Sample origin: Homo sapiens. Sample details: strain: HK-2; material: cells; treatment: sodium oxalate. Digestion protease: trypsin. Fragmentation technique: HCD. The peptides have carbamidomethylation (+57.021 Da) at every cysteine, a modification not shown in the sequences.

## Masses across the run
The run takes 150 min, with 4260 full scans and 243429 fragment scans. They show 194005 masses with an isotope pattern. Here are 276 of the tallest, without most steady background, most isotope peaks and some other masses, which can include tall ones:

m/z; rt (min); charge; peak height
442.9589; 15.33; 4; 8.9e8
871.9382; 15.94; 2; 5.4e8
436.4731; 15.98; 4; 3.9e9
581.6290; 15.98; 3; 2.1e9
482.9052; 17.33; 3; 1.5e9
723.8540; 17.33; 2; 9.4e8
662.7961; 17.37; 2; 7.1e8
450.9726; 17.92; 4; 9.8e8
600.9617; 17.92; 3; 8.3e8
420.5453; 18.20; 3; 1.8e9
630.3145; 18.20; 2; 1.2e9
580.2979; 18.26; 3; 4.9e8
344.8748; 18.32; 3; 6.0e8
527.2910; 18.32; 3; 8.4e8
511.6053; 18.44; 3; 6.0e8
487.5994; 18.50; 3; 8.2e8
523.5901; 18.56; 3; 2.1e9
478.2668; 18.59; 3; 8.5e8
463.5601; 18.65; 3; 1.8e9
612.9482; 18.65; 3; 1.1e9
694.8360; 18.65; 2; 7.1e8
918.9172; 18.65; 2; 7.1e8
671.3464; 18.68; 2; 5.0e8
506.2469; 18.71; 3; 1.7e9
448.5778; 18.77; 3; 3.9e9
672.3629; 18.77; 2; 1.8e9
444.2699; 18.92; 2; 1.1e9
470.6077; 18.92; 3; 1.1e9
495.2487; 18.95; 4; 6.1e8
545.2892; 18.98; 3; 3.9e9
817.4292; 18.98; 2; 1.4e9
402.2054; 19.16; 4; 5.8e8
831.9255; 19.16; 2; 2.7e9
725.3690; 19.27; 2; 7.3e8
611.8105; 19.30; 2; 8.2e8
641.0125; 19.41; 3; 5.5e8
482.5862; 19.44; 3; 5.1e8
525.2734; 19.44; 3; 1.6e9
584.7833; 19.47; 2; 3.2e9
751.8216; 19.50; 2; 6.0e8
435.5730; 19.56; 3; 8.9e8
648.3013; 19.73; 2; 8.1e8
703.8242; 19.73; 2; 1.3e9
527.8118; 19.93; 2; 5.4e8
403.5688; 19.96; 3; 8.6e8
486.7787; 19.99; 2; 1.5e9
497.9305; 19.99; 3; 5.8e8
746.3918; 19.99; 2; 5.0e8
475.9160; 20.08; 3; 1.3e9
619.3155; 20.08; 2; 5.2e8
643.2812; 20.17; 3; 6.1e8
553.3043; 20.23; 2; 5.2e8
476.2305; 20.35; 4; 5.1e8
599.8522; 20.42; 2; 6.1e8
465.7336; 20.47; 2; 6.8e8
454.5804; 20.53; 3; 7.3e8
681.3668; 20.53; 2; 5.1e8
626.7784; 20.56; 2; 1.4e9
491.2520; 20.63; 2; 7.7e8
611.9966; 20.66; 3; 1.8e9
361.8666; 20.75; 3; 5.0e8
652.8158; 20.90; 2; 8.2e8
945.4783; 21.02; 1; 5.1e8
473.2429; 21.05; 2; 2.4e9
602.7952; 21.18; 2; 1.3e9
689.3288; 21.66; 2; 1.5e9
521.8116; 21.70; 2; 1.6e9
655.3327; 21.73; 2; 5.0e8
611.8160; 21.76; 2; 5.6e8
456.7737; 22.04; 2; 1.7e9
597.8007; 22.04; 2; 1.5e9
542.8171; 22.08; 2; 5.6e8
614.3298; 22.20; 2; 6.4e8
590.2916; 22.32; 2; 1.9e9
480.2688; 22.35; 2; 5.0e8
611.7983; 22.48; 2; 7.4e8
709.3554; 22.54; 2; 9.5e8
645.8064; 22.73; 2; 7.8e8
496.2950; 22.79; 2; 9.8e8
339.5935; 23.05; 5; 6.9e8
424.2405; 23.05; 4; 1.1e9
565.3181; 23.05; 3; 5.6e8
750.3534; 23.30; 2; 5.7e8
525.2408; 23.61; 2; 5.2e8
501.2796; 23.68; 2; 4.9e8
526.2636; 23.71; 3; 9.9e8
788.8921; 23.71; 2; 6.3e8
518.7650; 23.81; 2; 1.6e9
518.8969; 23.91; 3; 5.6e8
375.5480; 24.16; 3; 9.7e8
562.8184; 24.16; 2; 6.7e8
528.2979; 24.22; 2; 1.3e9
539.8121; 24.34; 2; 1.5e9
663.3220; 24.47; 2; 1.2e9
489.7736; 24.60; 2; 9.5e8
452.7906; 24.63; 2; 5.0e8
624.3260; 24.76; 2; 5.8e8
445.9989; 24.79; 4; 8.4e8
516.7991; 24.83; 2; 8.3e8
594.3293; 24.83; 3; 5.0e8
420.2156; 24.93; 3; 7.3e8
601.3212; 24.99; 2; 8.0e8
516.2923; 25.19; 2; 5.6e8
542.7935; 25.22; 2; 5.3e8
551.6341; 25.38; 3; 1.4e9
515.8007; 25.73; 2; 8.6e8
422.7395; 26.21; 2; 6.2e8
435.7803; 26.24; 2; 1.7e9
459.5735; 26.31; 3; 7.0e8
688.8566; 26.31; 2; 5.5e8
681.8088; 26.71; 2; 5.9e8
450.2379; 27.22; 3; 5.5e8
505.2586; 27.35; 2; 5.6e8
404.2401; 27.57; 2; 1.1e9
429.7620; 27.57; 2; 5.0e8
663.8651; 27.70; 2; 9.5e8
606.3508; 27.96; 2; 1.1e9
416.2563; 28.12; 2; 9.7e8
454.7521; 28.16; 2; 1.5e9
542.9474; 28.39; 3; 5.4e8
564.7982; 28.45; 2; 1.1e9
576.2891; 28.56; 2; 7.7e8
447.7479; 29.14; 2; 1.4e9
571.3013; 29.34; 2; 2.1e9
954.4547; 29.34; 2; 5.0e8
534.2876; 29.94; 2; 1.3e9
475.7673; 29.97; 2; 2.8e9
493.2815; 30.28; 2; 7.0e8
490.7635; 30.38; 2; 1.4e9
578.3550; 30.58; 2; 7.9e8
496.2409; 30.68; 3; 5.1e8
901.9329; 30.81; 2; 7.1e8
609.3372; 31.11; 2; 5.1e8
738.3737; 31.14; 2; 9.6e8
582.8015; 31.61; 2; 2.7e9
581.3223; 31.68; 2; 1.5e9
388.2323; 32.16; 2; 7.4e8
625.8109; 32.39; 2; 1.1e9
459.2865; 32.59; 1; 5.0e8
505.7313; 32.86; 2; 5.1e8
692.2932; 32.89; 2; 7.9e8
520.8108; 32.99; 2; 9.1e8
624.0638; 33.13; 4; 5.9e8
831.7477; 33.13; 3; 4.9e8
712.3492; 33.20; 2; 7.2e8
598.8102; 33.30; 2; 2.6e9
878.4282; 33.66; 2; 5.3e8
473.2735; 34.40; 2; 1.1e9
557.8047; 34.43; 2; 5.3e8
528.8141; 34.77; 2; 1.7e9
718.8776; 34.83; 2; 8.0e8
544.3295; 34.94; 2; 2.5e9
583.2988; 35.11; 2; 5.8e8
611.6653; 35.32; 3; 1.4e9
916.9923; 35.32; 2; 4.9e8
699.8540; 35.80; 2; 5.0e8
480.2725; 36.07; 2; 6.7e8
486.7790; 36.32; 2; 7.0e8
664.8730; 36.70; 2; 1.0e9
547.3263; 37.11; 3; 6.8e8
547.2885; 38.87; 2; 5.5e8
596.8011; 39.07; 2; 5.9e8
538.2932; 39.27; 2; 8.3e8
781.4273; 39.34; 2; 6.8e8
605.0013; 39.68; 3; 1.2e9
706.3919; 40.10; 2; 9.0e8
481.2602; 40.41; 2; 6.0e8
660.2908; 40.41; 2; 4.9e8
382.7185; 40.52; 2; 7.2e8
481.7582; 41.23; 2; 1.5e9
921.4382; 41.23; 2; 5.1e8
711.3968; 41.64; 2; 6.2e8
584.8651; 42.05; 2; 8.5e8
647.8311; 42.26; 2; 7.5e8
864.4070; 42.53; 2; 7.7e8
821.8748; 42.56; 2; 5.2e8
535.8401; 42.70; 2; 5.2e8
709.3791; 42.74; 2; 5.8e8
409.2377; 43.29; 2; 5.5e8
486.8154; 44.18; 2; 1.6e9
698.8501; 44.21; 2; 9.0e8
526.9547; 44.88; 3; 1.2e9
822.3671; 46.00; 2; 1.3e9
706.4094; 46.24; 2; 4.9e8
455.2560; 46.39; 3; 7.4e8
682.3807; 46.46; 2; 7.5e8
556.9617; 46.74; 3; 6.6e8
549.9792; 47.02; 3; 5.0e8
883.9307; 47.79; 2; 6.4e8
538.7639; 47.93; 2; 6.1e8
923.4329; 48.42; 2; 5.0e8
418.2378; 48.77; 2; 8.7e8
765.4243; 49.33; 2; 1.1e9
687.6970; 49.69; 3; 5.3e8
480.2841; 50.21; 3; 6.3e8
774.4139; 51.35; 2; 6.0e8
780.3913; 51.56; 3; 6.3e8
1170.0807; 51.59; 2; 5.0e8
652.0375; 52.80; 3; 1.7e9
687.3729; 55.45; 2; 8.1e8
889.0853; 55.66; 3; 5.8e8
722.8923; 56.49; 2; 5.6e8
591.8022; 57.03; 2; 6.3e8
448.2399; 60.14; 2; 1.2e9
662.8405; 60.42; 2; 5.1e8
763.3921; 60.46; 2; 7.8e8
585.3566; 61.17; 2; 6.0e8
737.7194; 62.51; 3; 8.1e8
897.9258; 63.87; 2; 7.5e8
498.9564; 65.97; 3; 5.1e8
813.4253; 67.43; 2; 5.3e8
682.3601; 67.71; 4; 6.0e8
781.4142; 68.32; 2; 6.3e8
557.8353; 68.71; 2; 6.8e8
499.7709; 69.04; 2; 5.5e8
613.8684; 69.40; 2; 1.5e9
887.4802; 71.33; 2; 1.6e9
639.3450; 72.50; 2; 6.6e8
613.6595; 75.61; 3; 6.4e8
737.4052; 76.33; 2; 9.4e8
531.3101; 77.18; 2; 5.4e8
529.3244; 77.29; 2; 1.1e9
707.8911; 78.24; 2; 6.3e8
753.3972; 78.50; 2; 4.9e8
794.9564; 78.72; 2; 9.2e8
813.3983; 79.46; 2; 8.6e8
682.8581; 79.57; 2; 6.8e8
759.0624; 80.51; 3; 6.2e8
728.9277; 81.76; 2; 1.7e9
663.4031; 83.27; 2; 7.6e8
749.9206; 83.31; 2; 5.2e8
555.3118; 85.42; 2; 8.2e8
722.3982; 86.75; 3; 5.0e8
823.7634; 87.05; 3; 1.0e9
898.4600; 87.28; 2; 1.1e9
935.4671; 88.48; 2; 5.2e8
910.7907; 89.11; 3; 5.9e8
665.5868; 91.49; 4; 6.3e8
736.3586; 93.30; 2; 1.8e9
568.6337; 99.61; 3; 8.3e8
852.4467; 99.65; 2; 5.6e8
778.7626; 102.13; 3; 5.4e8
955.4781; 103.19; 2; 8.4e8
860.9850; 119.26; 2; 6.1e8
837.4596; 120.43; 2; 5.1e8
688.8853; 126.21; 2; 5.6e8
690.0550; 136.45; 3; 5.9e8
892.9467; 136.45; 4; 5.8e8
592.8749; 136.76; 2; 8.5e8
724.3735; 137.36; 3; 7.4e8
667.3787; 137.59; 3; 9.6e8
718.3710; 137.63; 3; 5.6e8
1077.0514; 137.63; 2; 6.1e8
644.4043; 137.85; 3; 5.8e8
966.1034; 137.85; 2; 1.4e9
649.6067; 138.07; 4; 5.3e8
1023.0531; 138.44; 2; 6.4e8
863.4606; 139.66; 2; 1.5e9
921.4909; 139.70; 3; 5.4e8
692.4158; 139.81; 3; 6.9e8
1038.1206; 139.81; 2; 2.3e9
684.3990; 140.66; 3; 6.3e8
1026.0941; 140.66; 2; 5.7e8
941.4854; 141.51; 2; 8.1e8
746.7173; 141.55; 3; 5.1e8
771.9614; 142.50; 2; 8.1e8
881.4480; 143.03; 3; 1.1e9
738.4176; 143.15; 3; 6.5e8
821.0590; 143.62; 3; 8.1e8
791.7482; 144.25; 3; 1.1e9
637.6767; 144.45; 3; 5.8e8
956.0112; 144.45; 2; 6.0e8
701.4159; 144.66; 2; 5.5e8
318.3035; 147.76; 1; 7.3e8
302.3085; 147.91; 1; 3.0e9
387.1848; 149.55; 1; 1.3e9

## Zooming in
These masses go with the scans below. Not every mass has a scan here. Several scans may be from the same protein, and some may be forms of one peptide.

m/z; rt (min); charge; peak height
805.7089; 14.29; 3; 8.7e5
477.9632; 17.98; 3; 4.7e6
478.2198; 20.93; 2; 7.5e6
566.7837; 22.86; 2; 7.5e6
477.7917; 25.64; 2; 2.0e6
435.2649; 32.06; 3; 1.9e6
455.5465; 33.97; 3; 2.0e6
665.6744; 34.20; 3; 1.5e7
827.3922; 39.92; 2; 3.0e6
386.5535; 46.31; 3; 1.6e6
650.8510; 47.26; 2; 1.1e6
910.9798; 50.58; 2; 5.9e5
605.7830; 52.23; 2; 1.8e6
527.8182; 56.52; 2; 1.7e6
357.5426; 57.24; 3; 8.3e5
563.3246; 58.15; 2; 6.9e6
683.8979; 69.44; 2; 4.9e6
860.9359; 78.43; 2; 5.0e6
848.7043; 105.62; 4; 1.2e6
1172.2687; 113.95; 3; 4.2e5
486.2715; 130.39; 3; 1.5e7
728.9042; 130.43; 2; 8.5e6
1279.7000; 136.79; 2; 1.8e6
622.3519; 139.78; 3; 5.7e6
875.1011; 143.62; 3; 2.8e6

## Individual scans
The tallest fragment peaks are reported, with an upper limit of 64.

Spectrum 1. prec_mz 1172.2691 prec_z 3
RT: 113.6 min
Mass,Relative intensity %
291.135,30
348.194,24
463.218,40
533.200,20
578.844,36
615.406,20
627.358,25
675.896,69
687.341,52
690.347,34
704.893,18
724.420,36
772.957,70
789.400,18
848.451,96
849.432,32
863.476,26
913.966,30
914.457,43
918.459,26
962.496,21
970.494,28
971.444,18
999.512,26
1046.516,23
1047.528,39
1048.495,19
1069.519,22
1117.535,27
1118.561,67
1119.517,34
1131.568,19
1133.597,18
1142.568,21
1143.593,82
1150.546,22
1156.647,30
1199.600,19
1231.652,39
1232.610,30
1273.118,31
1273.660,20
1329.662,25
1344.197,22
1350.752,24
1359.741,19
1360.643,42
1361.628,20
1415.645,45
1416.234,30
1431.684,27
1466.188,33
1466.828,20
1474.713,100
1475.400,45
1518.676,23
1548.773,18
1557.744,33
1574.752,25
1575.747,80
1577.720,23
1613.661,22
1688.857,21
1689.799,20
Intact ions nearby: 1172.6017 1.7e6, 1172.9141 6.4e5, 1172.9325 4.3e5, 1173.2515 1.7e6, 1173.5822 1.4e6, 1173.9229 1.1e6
Ion assignments: 348.194 [y4], 463.218 [y5 +N[+0.9840]], 690.347 [y7 +NL], 789.400 [y8 +V], 918.459 [y9 +E], 1118.561 [y11 +AE], 1360.643 [y13 +EL], 1431.684 [y14 +A], 1575.747 [y16 +GS], 1688.857 [y17 +L], 704.893 [b13^2], 848.451 [b16^2 +TAD], 913.966 [b17^2 +M], 970.494 [b18^2 +L], 1142.568 [b22^2], 1557.744 [y16-H2O], 1069.519 [b21-NH3^2]
Leading candidate: TIGTKPVAHIDQFTADMLGSAELAEEVNLN[+0.9840]GSGK
ID confidence: strong
Protein: T-complex protein 1 subunit delta (CCT4, P50991)

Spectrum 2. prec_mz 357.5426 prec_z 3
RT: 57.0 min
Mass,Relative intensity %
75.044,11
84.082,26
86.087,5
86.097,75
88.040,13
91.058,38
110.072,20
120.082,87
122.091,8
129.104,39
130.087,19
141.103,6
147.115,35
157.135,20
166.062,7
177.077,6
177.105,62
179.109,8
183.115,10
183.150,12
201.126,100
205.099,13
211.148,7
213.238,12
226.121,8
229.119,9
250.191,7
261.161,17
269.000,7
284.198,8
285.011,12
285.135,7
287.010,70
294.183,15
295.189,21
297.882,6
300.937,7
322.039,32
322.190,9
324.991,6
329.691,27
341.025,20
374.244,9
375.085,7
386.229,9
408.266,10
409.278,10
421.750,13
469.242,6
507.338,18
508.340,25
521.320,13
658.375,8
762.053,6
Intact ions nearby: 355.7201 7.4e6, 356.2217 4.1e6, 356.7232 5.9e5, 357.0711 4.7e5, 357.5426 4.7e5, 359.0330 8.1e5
Ion assignments: 147.115 [y1 +K], 261.161 [y2 +N], 374.244 [y3 +L], 521.320 [y4 +F], 658.375 [y5 +H], 329.691 [y5^2], 386.229 [y6^2 +L], 421.750 [y7^2 +A], 229.119 [b2 +DL], 129.104 [y1-H2O], 130.087 [y1-NH3], 179.109 [y3-NH3^2], 88.040 [a1], 201.126 [a2], 322.190 [int(ALH)], 84.082 [immonium K-NH3], 86.097 [immonium L/I], 110.072 [immonium H], 120.082 [immonium F]
Leading candidate: DLALHFLNK
ID confidence: very strong
Protein: T-complex protein 1 subunit delta (CCT4, P50991)

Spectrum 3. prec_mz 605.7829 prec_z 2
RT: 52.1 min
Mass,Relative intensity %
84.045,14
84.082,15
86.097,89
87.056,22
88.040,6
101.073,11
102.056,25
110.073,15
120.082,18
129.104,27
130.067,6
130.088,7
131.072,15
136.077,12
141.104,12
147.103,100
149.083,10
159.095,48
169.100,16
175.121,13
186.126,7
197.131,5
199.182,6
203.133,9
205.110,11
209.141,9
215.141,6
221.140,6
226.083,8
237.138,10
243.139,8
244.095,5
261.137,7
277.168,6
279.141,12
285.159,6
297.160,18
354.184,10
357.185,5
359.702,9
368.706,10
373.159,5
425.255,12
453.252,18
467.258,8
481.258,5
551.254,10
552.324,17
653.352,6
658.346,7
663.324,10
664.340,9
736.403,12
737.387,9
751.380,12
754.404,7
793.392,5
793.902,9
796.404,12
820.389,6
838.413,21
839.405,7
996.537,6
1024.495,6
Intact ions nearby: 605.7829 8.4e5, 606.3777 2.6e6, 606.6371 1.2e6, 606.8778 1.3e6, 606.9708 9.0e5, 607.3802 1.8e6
Ion assignments: 551.254 [y5], 664.340 [y6 +L], 751.380 [y7 +S], 838.413 [y8 +S], 1024.495 [y9 +W], 373.159 [b3 +DAW], 129.104 [y1-H2O], 130.088 [y1-NH3], 88.040 [a1], 84.082 [immonium K-NH3], 86.097 [immonium L/I], 159.095 [immonium W]
Leading candidate: DAWSSLGDMTK
ID confidence: strong
Protein: Acyl-CoA-binding domain-containing protein 5 (ACBD5, Q5T8D3)

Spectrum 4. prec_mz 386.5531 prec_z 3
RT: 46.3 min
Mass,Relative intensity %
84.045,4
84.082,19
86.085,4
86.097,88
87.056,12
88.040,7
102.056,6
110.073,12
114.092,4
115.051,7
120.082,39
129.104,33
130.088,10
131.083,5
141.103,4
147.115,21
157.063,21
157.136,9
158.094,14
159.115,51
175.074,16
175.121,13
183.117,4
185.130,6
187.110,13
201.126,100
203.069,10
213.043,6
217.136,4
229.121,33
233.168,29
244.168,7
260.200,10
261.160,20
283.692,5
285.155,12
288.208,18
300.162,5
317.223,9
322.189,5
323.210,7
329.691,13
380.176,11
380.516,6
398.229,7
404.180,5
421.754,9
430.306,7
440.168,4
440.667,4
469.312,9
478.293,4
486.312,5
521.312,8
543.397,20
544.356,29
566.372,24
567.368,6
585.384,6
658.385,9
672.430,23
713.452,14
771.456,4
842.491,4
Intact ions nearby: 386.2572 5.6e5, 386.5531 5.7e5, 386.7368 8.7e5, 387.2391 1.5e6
Relative to scan 2, this peptide measures about 87.03 Da heavier. Recurring here: that scan's y1, y2, y4, y5, y5^2 and y7^2.
Ion assignments: 147.115 [y1 +K], 261.160 [y2 +N], 131.083 [y2^2], 521.312 [y4 +FL], 658.385 [y5 +H], 329.691 [y5^2], 771.456 [y6 +L], 842.491 [y7 +A], 421.754 [y7^2], 478.293 [y8^2 +L], 203.069 [b2 +SD], 129.104 [y1-H2O], 130.088 [y1-NH3], 175.074 [a2], 322.189 [int(ALH)], 84.082 [immonium K-NH3], 86.097 [immonium L/I], 87.056 [immonium N], 88.040 [immonium D], 110.073 [immonium H], 120.082 [immonium F]
Leading candidate: SDLALHFLNK
ID confidence: strong
Protein: T-complex protein 1 subunit delta (CCT4, P50991)

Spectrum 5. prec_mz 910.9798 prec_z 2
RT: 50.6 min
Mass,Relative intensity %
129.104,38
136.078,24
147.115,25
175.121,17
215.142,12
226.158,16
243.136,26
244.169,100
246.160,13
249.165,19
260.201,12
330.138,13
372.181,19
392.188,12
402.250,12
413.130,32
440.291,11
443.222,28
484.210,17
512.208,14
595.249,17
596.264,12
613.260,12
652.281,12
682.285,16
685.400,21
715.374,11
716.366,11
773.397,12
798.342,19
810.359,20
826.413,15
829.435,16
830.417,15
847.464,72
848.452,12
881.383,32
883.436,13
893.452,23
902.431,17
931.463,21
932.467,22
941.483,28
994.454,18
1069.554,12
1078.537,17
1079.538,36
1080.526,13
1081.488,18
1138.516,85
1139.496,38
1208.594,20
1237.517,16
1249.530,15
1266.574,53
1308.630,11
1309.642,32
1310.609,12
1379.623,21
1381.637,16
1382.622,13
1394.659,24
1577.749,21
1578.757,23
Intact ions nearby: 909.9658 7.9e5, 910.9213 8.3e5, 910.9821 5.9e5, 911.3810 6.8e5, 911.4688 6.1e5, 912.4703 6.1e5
Ion assignments: 147.115 [y1 +K], 244.169 [y2 +P], 440.291 [y4 +PV], 941.483 [y9], 1069.554 [y10 +K], 715.374 [y14^2], 829.435 [y16^2 +ID], 392.188 [b3 +YID], 596.264 [b5 +FG], 1381.637 [b13], 1577.749 [b15 +PV], 129.104 [y1-H2O], 826.413 [y8-H2O], 136.078 [immonium Y], 1578.757 [b15+i]
Leading candidate: YIDFGGVKPMGSEPVPK
ID confidence: very strong
Protein: Electrogenic aspartate/glutamate antiporter SLC25A13, mitochondrial (SLC25A13, Q9UJS0)

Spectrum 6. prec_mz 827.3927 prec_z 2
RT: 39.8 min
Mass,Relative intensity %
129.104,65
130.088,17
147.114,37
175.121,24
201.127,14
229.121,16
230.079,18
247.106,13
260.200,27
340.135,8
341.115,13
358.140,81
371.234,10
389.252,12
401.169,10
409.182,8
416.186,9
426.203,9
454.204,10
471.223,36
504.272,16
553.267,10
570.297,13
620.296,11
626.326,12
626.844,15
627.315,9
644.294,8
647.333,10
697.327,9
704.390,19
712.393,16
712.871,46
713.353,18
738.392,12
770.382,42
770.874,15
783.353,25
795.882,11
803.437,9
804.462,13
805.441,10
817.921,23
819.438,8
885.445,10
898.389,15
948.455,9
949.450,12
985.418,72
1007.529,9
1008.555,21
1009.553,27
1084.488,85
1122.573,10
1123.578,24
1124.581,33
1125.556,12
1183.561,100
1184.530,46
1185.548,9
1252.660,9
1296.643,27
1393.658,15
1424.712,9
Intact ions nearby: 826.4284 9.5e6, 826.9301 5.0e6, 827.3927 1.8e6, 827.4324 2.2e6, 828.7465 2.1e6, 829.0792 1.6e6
Ion assignments: 175.121 [y1 +R], 620.296 [y5], 783.353 [y6 +Y], 898.389 [y7 +D], 985.418 [y8 +S], 1084.488 [y9 +V], 1183.561 [y10 +V], 1296.643 [y11 +I], 1424.712 [y12 +Q], 230.079 [b2 +DN], 358.140 [b3 +Q], 471.223 [b4 +I], 570.297 [b5 +V], 340.135 [b3-H2O], 341.115 [b3-NH3], 454.204 [b4-NH3], 553.267 [b5-NH3], 738.392 [b7-H2O]
Leading candidate: DNQIVVSDYAQMDR
ID confidence: very strong
Protein: T-complex protein 1 subunit delta (CCT4, P50991)

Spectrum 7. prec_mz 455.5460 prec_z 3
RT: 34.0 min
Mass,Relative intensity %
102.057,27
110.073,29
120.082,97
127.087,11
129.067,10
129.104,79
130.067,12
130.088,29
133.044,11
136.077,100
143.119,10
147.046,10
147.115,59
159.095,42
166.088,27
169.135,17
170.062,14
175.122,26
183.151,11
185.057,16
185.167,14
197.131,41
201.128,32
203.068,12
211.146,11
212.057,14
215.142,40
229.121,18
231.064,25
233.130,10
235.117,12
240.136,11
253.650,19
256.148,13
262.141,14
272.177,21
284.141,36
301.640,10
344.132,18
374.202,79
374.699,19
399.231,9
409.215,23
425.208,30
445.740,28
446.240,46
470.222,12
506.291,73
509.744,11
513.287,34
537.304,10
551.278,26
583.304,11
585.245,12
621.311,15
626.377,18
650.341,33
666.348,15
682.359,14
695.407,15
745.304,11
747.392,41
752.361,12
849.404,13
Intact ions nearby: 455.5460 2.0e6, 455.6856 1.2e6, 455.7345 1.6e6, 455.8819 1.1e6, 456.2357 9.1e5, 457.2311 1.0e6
Ion assignments: 175.122 [y1 +R], 272.177 [y2 +P], 506.291 [y4 +PH], 253.650 [y4^2], 621.311 [y5 +D], 752.361 [y6 +M], 849.404 [y7 +P], 425.208 [y7^2], 231.064 [b2 +DD], 509.744 [y8-NH3^2], 203.068 [a2], 110.073 [immonium H], 159.095 [immonium W]
Leading candidate: DDVWPMDPHPR
ID confidence: very strong
Protein: HCLS1-associated protein X-1 (HAX1, O00165)

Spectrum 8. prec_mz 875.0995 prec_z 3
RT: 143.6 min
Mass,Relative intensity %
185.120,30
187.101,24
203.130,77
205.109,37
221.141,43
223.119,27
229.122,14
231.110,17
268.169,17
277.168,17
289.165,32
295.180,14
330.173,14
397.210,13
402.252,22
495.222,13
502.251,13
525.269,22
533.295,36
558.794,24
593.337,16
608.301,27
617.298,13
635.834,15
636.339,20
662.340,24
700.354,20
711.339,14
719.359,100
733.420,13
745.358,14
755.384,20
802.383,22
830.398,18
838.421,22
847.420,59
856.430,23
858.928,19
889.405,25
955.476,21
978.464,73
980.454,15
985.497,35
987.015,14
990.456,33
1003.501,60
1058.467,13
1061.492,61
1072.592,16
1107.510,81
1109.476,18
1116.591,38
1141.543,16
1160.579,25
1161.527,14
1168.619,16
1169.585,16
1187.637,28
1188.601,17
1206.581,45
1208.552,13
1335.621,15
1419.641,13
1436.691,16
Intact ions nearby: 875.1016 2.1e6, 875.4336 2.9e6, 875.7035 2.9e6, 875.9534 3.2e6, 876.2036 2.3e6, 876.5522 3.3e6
Ion assignments: 289.165 [y2 +NR], 402.252 [y3 +I], 533.295 [y4 +M], 662.340 [y5 +E], 719.359 [y6 +G], 847.420 [y7 +Q], 978.464 [y8 +M], 1107.510 [y9 +E], 1206.581 [y10 +V], 1335.621 [y11 +E], 1436.691 [y12 +T], 495.222 [b4], 608.301 [b5 +I], 755.384 [b6 +F], 856.430 [b7 +T], 1003.501 [b8 +F], 502.251 [b8^2], 1116.591 [b9 +L], 558.794 [b9^2], 1187.637 [b10 +A], 830.398 [y7-NH3], 1419.641 [y12-NH3], 745.358 [y13-H2O^2], 802.383 [y14-NH3^2], 838.421 [b7-H2O], 985.497 [b8-H2O], 635.834 [b11-H2O^2], 700.354 [b12-H2O^2], 229.122 [int(DI)], 636.339 [b11-H2O^2+i]
Leading candidate: ELHDIFTFLATEVEMQGEMINR
ID confidence: very strong
Protein: Syntaxin-4 (STX4, Q12846)
Likely co-fragmented peptide: GEPGLEQPFWISSVAALLNTDLVATGSHSSCVR, charge 4, m/z 875.45; its peaks: 711.339 [b7], 889.405 [y8], 990.456 [y9], 1061.492 [y10], 1141.543 [b10]

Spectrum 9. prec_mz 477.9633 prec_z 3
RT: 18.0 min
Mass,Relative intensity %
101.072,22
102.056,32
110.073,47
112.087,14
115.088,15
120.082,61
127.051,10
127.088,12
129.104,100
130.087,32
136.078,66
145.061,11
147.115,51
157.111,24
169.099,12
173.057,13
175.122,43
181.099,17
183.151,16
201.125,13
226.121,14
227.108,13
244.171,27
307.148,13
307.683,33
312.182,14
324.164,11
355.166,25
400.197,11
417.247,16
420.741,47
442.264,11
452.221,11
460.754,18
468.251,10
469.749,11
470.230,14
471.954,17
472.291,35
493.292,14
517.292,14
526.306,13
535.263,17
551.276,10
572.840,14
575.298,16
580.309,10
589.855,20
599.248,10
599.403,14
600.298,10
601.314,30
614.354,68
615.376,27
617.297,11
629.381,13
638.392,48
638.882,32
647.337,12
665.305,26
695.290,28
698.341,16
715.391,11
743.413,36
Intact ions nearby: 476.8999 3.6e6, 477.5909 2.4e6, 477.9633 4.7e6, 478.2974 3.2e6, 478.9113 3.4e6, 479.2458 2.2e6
Ion assignments: 175.122 [y1 +R], 599.403 [y5], 589.855 [y11^2], 638.392 [y12^2 +P], 493.292 [b5], 417.247 [b8^2 +PSR], 572.840 [b11^2 +PTI], 629.381 [b12^2 +I], 157.111 [y1-H2O], 471.954 [prec-H2O^3], 472.291 [prec-NH3^3], 112.087 [immonium R-NH3]
Leading candidate: RPPAAPSRPTIIR
ID confidence: strong
Protein: Dynamin-2 (DNM2, P50570)

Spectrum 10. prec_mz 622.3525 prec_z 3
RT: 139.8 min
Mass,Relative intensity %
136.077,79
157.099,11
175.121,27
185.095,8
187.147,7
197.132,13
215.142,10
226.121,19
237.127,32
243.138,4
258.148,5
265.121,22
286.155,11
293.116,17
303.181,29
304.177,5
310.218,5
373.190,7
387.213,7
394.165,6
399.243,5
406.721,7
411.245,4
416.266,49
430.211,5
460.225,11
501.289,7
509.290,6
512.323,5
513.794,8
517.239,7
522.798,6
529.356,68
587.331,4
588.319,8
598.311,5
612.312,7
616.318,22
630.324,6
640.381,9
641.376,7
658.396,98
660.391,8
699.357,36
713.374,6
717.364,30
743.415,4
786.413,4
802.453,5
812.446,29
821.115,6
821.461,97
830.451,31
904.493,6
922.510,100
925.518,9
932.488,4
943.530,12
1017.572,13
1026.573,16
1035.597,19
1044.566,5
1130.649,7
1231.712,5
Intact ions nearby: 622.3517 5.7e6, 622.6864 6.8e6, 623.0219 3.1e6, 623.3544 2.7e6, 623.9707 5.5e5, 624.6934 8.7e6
Ion assignments: 175.121 [y1 +R], 303.181 [y2 +Q], 416.266 [y3 +L], 529.356 [y4 +L], 658.396 [y5 +E], 821.461 [y6 +Y], 922.510 [y7 +T], 1035.597 [y8 +L], 185.095 [b2 +SP], 460.225 [b4 +QF], 616.318 [b6 +GV], 717.364 [b7 +T], 830.451 [b8 +L], 943.530 [b9 +L], 286.155 [y2-NH3], 399.243 [y3-NH3], 512.323 [y4-NH3], 640.381 [y5-H2O], 904.493 [y7-H2O], 1231.712 [y10-H2O], 598.311 [b6-H2O], 699.357 [b7-H2O], 812.446 [b8-H2O], 925.518 [b9-H2O], 1026.573 [b10-H2O], 157.099 [a2], 588.319 [a6], 802.453 [a8], 187.147 [int(TL-CO)], 197.132 [int(TL-H2O)], 215.142 [int(TL)], 226.121 [int(PQ)], 237.127 [int(TY-CO)], 243.138 [int(EL)], 258.148 [int(GVT)], 265.121 [int(TY)], 293.116 [int(YE)], 373.190 [int(PQF)], 394.165 [int(TYE)], 430.211 [int(PQFG)], 136.077 [immonium Y]
Leading candidate: SPQFGVTLLTYELLQR
ID confidence: very strong
Protein: Electrogenic aspartate/glutamate antiporter SLC25A13, mitochondrial (SLC25A13, Q9UJS0)

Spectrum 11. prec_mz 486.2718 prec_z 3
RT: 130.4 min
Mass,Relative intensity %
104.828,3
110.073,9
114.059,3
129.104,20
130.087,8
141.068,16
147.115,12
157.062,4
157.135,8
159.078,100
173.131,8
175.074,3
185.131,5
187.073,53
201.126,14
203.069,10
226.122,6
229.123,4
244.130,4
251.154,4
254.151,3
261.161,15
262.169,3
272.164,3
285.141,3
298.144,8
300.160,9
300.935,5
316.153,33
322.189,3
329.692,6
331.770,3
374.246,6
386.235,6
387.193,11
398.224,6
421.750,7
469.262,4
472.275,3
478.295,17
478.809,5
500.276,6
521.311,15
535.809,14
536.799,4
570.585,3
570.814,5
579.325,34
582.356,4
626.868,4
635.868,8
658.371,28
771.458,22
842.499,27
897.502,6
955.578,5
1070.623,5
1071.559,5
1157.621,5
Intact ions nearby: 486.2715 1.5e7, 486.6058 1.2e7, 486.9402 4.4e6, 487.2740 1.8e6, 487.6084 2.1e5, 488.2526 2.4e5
Relative to scan 4, this peptide measures about 299.16 Da heavier. Shared peaks include that scan's y2, y4, y5, y5^2, y6, y7, y7^2 and y8^2.
Ion assignments: 147.115 [y1 +K], 261.161 [y2 +N], 374.246 [y3 +L], 521.311 [y4 +F], 658.371 [y5 +H], 329.692 [y5^2], 771.458 [y6 +L], 386.235 [y6^2], 842.499 [y7 +A], 421.750 [y7^2], 955.578 [y8 +L], 478.295 [y8^2], 1070.623 [y9 +D], 535.809 [y9^2], 1157.621 [y10 +S], 579.325 [y10^2], 635.868 [y11^2 +L], 187.073 [b2 +DA], 300.160 [b3 +L], 387.193 [b4 +S], 129.104 [y1-H2O], 130.087 [y1-NH3], 244.130 [y2-NH3], 570.814 [y10-NH3^2], 626.868 [y11-H2O^2], 159.078 [a2], 272.164 [a3], 157.135 [int(AL-CO)], 173.131 [int(LS-CO)], 175.074 [int(SD-CO)], 185.131 [int(AL)], 201.126 [int(LS)], 203.069 [int(SD)], 251.154 [int(LH)], 298.144 [int(LSD-H2O)], 316.153 [int(LSD)], 322.189 [int(ALH)], 398.224 [int(LHF)], 469.262 [int(ALHF)], 110.073 [immonium H]
Leading candidate: DALSDLALHFLNK
ID confidence: very strong
Protein: T-complex protein 1 subunit delta (CCT4, P50991)

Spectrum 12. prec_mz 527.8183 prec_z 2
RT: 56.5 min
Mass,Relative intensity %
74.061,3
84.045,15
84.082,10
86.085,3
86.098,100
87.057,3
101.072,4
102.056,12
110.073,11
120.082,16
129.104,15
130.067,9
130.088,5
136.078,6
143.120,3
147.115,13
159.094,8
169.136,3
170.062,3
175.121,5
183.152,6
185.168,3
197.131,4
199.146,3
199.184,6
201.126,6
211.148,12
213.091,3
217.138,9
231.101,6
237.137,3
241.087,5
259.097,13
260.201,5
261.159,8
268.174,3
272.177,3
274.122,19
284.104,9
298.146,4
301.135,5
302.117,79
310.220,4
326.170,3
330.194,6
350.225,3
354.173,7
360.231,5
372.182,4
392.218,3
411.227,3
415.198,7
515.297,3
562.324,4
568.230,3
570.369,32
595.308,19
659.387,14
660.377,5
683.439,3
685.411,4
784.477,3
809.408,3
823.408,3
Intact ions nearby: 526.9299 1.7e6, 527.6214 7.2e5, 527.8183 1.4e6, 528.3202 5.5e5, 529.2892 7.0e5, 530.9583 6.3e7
Ion assignments: 147.115 [y1 +K], 261.159 [y2 +N], 360.231 [y3 +V], 570.369 [y5 +PL], 259.097 [b2 +EE], 372.182 [b3 +L], 129.104 [y1-H2O], 130.088 [y1-NH3], 241.087 [b2-H2O], 354.173 [b3-H2O], 102.056 [a1], 231.101 [a2], 310.220 [int(PLV)], 84.045 [immonium E-H2O], 84.082 [immonium K-NH3], 86.098 [immonium L/I], 87.057 [immonium N]
Leading candidate: EELIPLVNK
ID confidence: very strong
Protein: Dynamin-2 (DNM2, P50570)

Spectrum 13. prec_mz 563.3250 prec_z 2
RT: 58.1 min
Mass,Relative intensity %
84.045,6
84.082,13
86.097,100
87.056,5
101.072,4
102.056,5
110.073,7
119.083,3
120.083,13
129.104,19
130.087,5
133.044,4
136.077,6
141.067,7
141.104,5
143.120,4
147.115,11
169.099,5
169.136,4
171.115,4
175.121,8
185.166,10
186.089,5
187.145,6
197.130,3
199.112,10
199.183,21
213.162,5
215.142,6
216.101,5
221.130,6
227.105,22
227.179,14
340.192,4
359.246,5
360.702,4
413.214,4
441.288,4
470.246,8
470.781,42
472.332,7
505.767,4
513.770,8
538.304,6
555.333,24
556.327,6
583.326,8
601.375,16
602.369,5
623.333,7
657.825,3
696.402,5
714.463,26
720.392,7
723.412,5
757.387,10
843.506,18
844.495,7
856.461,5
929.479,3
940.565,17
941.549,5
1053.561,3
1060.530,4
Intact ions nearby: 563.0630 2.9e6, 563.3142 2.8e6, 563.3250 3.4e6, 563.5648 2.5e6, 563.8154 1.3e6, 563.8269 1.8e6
Ion assignments: 175.121 [y1 +R], 359.246 [y3 +AL], 472.332 [y4 +L], 601.375 [y5 +E], 714.463 [y6 +I], 843.506 [y7 +E], 940.565 [y8 +P], 470.781 [y8^2], 186.089 [b3 +GGA], 87.056 [a2], 340.192 [int(PEI)], 84.045 [immonium E-H2O], 86.097 [immonium L/I], 102.056 [immonium E]
Leading candidate: GGAPEIELALR
ID confidence: very strong
Protein: T-complex protein 1 subunit delta (CCT4, P50991)

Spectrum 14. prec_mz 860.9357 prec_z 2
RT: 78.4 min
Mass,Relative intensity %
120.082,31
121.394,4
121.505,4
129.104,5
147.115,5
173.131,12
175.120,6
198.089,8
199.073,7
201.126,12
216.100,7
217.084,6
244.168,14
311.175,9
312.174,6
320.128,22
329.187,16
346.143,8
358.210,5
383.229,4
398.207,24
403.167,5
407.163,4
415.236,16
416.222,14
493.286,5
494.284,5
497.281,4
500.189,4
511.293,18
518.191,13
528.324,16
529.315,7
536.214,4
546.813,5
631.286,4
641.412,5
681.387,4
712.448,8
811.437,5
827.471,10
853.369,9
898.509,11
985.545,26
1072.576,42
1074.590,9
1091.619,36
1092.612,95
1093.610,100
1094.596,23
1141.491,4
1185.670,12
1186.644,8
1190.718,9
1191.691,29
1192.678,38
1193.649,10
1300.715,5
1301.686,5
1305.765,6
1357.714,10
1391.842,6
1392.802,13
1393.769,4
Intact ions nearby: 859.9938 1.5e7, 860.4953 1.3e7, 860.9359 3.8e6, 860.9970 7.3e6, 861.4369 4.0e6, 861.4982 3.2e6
Ion assignments: 147.115 [y1 +K], 244.168 [y2 +P], 358.210 [y3 +N], 415.236 [y4 +G], 528.324 [y5 +L], 641.412 [y6 +I], 712.448 [y7 +A], 827.471 [y8 +D], 898.509 [y9 +A], 985.545 [y10 +S], 1072.576 [y11 +S], 1185.670 [y12 +L], 1357.714 [y14 +GD], 217.084 [b2 +ES], 536.214 [b5 +FGD], 129.104 [y1-H2O], 398.207 [y4-NH3], 511.293 [y5-NH3], 199.073 [b2-H2O], 346.143 [b3-H2O], 403.167 [b4-H2O], 518.191 [b5-H2O], 631.286 [b6-H2O], 320.128 [int(FGD)], 407.163 [int(SFGD)], 120.082 [immonium F]
Leading candidate: ESFGDLSSADAILGNPK
ID confidence: very strong
Protein: Hemoglobin fetal subunit beta (P02081, Bos taurus) (or a close relative), a common contaminant

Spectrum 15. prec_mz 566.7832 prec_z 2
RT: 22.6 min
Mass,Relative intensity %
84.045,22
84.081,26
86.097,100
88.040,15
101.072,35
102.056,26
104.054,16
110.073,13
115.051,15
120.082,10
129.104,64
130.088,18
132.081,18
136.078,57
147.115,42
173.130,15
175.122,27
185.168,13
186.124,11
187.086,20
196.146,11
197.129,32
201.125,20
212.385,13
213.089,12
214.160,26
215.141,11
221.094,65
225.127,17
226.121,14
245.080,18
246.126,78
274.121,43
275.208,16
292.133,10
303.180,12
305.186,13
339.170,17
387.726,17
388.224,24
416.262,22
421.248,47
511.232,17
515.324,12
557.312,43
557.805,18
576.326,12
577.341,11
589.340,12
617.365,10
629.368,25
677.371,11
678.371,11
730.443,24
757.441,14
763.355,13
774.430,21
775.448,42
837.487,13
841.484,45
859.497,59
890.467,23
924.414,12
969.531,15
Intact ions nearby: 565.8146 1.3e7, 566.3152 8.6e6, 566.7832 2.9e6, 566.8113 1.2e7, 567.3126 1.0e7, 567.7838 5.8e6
Ion assignments: 175.122 [y1 +R], 303.180 [y2 +Q], 416.262 [y3 +L], 515.324 [y4 +V], 629.368 [y5 +N], 757.441 [y6 +Q], 245.080 [b2 +ED], 102.056 [a1], 84.045 [immonium E-H2O], 86.097 [immonium L/I], 88.040 [immonium D], 101.072 [immonium Q], 104.054 [immonium M]
Leading candidate: EDMQNVLQR
ID confidence: strong
Protein: Acyl-CoA-binding domain-containing protein 5 (ACBD5, Q5T8D3)

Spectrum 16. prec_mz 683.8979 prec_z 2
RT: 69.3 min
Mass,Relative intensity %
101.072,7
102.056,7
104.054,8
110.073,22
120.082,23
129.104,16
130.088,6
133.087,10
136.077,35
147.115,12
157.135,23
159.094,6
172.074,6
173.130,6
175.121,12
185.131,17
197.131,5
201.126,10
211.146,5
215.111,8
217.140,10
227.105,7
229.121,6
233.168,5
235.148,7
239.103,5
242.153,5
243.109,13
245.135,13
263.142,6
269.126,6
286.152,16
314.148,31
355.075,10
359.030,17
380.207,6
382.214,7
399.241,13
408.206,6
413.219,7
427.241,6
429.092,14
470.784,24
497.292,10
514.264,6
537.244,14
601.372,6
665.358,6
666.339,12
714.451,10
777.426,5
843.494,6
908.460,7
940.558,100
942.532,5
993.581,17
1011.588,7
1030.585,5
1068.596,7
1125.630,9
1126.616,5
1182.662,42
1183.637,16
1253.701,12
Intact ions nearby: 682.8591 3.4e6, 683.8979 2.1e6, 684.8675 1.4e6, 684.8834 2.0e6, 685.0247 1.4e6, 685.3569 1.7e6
Relative to scan 13, this peptide measures about 241.15 Da heavier. The peaks in common include that scan's y1, y5, y6, y7, y8 and y8^2. Moved by the same mass: scan 13's b3 to 427.241 (b6 here).
Ion assignments: 175.121 [y1 +R], 601.372 [y5], 714.451 [y6 +I], 843.494 [y7 +E], 940.558 [y8 +P], 470.784 [y8^2], 1011.588 [y9 +A], 1068.596 [y10 +G], 1125.630 [y11 +G], 1182.662 [y12 +G], 1253.701 [y13 +A], 185.131 [b2 +IA], 242.153 [b3 +G], 427.241 [b6 +GGA], 993.581 [y9-H2O], 497.292 [y9-H2O^2], 157.135 [a2], 399.241 [a6], 172.074 [int(GGG)], 243.109 [int(AGGG)], 102.056 [immonium E]
Leading candidate: IAGGGAPEIELALR
ID confidence: very strong
Protein: T-complex protein 1 subunit delta (CCT4, P50991)

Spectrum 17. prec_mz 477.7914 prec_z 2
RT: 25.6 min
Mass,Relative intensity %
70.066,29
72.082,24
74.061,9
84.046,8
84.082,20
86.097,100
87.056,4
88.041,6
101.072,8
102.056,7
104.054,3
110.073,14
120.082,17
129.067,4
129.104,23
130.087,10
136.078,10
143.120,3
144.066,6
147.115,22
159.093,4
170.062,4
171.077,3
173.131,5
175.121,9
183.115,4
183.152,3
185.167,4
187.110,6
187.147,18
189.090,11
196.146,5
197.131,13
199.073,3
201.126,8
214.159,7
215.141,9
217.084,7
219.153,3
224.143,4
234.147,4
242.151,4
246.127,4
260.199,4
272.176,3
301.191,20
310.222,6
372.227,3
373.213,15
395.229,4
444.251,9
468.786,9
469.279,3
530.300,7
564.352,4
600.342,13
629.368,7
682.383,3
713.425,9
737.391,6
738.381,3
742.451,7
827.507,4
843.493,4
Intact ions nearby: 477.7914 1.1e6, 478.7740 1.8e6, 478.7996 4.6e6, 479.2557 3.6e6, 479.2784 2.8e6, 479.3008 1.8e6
Ion assignments: 147.115 [y1 +K], 373.213 [y3 +PE], 444.251 [y4 +A], 600.342 [y6 +GV], 713.425 [y7 +L], 242.151 [b2 +QL], 129.104 [y1-H2O], 130.087 [y1-NH3], 224.143 [b2-H2O], 395.229 [b4-NH3], 564.352 [b6-H2O], 101.072 [a1], 214.159 [a2], 468.786 [prec-H2O^2], 469.279 [prec-NH3^2], 70.066 [immonium P], 72.082 [immonium V], 84.046 [immonium E-H2O], 84.082 [immonium K-NH3], 86.097 [immonium L/I], 102.056 [immonium E]
Leading candidate: QLLGVAPEK
ID confidence: moderate
Lower-ranked matches: QLIGVAPEK (very weak)
Leucine and isoleucine cannot be told apart here.
Protein: Electrogenic aspartate/glutamate antiporter SLC25A13, mitochondrial (SLC25A13, Q9UJS0) (or a close relative)

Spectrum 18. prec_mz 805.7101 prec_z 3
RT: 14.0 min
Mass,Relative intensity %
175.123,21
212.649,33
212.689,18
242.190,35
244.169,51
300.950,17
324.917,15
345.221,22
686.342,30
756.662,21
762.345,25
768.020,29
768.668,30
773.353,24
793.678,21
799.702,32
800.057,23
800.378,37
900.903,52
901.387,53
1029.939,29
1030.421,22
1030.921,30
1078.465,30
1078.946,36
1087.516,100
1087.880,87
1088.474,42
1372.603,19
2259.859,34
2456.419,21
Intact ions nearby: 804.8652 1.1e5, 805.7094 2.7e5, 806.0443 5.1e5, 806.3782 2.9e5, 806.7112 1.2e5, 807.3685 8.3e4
Ion assignments: 244.169 [y2 +PK], 345.221 [y3 +T], 686.342 [y6 +PED], 1372.603 [y13], 900.903 [y17^2], 1029.939 [y20^2 +GSN], 242.190 [b2 +IK], 1078.465 [y21-H2O^2], 1078.946 [y21-NH3^2], 799.702 [prec-H2O^3]
Leading candidate: IKN[+0.9840]GSNPETTTSGGCHSPEDTPK
ID confidence: moderate
Lower-ranked matches: IKNGSNPETTTSGGCHSPEDTPK with an M+1 precursor (very weak)
Either deamidation, or the instrument picked a heavier isotope.
Protein: Golgin subfamily A member 2 (GOLGA2, Q08379)

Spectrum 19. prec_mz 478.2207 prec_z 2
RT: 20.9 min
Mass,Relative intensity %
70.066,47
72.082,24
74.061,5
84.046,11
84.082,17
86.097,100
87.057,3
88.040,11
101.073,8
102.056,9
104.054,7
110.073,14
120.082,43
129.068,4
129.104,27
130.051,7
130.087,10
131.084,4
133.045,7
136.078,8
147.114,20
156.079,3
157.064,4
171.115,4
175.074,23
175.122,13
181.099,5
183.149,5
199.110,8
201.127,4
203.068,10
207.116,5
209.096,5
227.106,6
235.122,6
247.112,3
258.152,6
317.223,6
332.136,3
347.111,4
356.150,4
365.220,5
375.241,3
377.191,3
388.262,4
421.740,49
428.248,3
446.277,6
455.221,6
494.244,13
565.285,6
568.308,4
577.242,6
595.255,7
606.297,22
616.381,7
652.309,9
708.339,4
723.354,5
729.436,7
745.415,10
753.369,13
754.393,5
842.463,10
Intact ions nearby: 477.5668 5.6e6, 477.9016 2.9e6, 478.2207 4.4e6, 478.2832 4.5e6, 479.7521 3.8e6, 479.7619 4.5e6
Ion assignments: 147.114 [y1 +K], 317.223 [y3 +GL], 606.297 [y5 +CE], 753.369 [y6 +F], 377.191 [y6^2], 203.068 [b2 +DS], 129.104 [y1-H2O], 130.087 [y1-NH3], 88.040 [a1], 175.074 [a2], 84.046 [immonium E-H2O], 84.082 [immonium K-NH3], 86.097 [immonium L/I], 102.056 [immonium E], 120.082 [immonium F], 133.045 [immonium C(cam)]
Leading candidate: DSFCEGLK
ID confidence: weak
Protein: Hemoglobin fetal subunit beta (P02081, Bos taurus) (or a close relative), a common contaminant, if the peptide is right

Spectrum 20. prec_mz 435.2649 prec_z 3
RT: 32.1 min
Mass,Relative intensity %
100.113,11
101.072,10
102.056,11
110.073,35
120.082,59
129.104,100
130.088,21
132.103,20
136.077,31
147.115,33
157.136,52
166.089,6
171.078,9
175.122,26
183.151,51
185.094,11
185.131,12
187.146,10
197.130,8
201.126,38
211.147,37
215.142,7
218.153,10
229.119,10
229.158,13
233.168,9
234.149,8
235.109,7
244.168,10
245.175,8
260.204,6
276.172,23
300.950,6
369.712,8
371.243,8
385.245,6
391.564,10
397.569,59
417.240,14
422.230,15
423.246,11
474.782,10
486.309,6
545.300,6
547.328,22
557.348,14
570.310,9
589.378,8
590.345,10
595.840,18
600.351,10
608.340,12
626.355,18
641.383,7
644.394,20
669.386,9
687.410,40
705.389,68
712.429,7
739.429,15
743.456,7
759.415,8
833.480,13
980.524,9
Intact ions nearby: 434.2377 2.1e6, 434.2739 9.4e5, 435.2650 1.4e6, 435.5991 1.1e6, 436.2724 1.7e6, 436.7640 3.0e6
Ion assignments: 147.115 [y1 +K], 234.149 [y2 +S], 422.230 [y4 +ST], 608.340 [y6 +SV], 705.389 [y7 +P], 833.480 [y8 +K], 417.240 [y8^2], 547.328 [y10^2 +LF], 595.840 [y11^2 +P], 397.569 [y11^3], 211.147 [b2 +LP], 129.104 [y1-H2O], 130.088 [y1-NH3], 183.151 [a2], 120.082 [immonium F]
Leading candidate: LPLFKPSVSTSK
ID confidence: very strong
Protein: Electrogenic aspartate/glutamate antiporter SLC25A13, mitochondrial (SLC25A13, Q9UJS0)

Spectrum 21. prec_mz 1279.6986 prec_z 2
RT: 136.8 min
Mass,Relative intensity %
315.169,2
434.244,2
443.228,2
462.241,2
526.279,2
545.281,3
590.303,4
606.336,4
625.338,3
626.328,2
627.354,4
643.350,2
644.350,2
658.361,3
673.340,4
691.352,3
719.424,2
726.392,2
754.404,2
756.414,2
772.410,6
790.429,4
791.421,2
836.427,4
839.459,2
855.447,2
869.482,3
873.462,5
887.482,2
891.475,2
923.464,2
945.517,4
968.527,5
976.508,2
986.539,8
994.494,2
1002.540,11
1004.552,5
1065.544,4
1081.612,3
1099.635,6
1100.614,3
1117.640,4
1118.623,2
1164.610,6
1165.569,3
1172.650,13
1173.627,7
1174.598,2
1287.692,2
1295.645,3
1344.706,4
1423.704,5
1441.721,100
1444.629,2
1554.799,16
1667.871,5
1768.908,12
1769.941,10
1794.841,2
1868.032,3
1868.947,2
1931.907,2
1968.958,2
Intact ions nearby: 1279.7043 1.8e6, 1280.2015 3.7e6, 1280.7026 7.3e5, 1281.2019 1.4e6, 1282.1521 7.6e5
Ion assignments: 606.336 [y6], 719.424 [y7 +I], 945.517 [y9 +PE], 1002.540 [y10 +G], 1172.650 [y12 +GI], 1287.692 [y13 +D], 644.350 [y13^2], 1344.706 [y14 +G], 1868.032 [y19], 462.241 [b5], 590.303 [b6 +Q], 691.352 [b7 +T], 790.429 [b8 +V], 891.475 [b9 +T], 1004.552 [b10 +L], 1117.640 [b11 +I], 1118.623 [y23-NH3^2], 673.340 [b7-H2O], 772.410 [b8-H2O], 873.462 [b9-H2O], 986.539 [b10-H2O], 1099.635 [b11-H2O], 1100.614 [b11-NH3], 434.244 [a5], 315.169 [int(TGGV)]
Leading candidate: FTGGVQTVTLIPGDGIGPEISAAVMK
ID confidence: strong
Protein: Isocitrate dehydrogenase [NAD] subunit alpha, mitochondrial (IDH3A, P50213)

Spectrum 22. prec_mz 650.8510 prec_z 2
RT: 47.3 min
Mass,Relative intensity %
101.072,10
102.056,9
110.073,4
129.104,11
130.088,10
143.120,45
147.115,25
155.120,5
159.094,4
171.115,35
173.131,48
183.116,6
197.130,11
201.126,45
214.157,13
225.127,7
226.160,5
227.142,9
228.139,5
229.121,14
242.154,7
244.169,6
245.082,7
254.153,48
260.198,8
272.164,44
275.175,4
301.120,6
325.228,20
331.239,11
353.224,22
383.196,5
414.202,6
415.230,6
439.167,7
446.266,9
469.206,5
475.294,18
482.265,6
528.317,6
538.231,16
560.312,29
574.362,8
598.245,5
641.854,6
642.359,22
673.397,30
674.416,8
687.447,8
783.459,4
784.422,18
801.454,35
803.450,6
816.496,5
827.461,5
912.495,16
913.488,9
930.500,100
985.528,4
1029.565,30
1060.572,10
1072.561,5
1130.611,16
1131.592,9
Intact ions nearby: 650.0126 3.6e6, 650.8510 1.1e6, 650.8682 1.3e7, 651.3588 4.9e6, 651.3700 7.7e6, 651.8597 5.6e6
Compared with scan 14, this peptide measures about 420.17 Da lighter. The peaks in common include scan 14's y1, y2, y4, y5, y8, y10 and y11.
Ion assignments: 147.115 [y1 +K], 244.169 [y2 +P], 415.230 [y4 +GN], 528.317 [y5 +L], 827.461 [y8 +DAI], 985.528 [y10 +SA], 1072.561 [y11 +S], 229.121 [b2 +DL], 129.104 [y1-H2O], 130.088 [y1-NH3], 227.142 [y2-NH3], 201.126 [a2]
Leading candidate: DLSSADAILGNPK
ID confidence: strong
Protein: Hemoglobin fetal subunit beta (P02081, Bos taurus) (or a close relative), a common contaminant

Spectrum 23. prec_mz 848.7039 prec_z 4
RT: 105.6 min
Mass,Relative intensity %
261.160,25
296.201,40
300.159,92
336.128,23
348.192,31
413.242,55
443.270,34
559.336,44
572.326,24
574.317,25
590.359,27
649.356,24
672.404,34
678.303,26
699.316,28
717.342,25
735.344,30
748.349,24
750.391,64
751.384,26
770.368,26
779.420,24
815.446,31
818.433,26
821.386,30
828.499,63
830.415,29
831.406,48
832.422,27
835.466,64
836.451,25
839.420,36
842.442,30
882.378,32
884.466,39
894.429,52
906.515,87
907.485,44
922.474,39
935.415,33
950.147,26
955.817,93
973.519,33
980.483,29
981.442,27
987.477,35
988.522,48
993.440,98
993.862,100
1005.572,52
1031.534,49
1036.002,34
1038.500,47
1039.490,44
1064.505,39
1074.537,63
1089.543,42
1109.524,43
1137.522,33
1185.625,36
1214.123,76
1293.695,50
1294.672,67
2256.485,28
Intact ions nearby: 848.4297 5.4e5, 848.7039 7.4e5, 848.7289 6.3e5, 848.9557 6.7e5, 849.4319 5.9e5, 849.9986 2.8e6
Ion assignments: 348.192 [y3 +NSK], 649.356 [y6 +TSL], 750.391 [y7 +T], 955.817 [y26^3], 300.159 [b3 +GIE], 413.242 [b4 +I], 443.270 [y4-H2O], 1031.534 [y19-NH3^2], 1294.672 [b12-H2O]
Leading candidate: GIEILTDMSRPVELSDRETLLNSATTSLNSK with an M+1 precursor
ID confidence: very weak
Protein: T-complex protein 1 subunit delta (CCT4, P50991), if the peptide is right

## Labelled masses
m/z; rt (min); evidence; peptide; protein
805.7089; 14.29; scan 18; IKN[+0.9840]GSNPETTTSGGCHSPEDTPK (uncertain); GOLGA2
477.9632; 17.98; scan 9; RPPAAPSRPTIIR; DNM2
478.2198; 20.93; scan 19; DSFCEGLK (only a guess); Hemoglobin fetal subunit beta (P02081) of Bos taurus (or a close relative), a contaminant, if the peptide is right
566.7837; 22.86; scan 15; EDMQNVLQR; ACBD5
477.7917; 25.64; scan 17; QLLGVAPEK (I or L uncertain); SLC25A13 (or a close relative)
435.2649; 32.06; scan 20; LPLFKPSVSTSK; SLC25A13
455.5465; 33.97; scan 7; DDVWPMDPHPR; HAX1
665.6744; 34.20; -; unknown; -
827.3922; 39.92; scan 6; DNQIVVSDYAQMDR; CCT4
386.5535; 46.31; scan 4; SDLALHFLNK; CCT4
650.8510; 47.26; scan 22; DLSSADAILGNPK; Hemoglobin fetal subunit beta (P02081) of Bos taurus (or a close relative), a contaminant
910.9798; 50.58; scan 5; YIDFGGVKPMGSEPVPK; SLC25A13
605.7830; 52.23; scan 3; DAWSSLGDMTK; ACBD5
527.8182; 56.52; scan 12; EELIPLVNK; DNM2
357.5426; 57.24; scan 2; DLALHFLNK; CCT4
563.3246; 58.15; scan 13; GGAPEIELALR; CCT4
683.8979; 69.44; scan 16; IAGGGAPEIELALR; CCT4
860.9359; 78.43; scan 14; ESFGDLSSADAILGNPK; Hemoglobin fetal subunit beta (P02081) of Bos taurus (or a close relative), a contaminant
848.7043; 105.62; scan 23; GIEILTDMSRPVELSDRETLLNSATTSLNSK with an M+1 precursor (only a guess); CCT4, if the peptide is right
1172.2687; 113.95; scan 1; TIGTKPVAHIDQFTADMLGSAELAEEVNLN[+0.9840]GSGK; CCT4
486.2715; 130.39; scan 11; DALSDLALHFLNK; CCT4
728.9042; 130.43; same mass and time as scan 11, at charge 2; DALSDLALHFLNK; CCT4
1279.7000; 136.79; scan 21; FTGGVQTVTLIPGDGIGPEISAAVMK; IDH3A
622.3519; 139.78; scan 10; SPQFGVTLLTYELLQR; SLC25A13
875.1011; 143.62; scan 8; ELHDIFTFLATEVEMQGEMINR; STX4

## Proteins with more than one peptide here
- Scans 1, 2, 4, 6, 11, 13 and 16: 7 peptides of T-complex protein 1 subunit delta (CCT4, P50991). These scans cover residues 261-274, 307-319, 339-372 and 422-435 of its 539 residues. Scan 23 may belong here too.
- Scans 3 and 15: 2 peptides of Acyl-CoA-binding domain-containing protein 5 (ACBD5, Q5T8D3). These scans cover residues 100-110 and 458-466 of its 534 residues.
- Scans 5, 10, 17 and 20: 4 peptides of Electrogenic aspartate/glutamate antiporter SLC25A13, mitochondrial (SLC25A13, Q9UJS0). These scans cover residues 397-405, 590-605, 608-624 and 658-669 of its 675 residues. 1 of the peptides could also come from a close relative.
- Scans 9 and 12: 2 peptides of Dynamin-2 (DNM2, P50570). These scans cover residues 7-15 and 850-862 of its 870 residues.
- Scans 14 and 22: 2 peptides of Hemoglobin fetal subunit beta (P02081, Bos taurus), a common contaminant. These scans cover residues 42-58 of its 145 residues. Scan 19 may belong here too.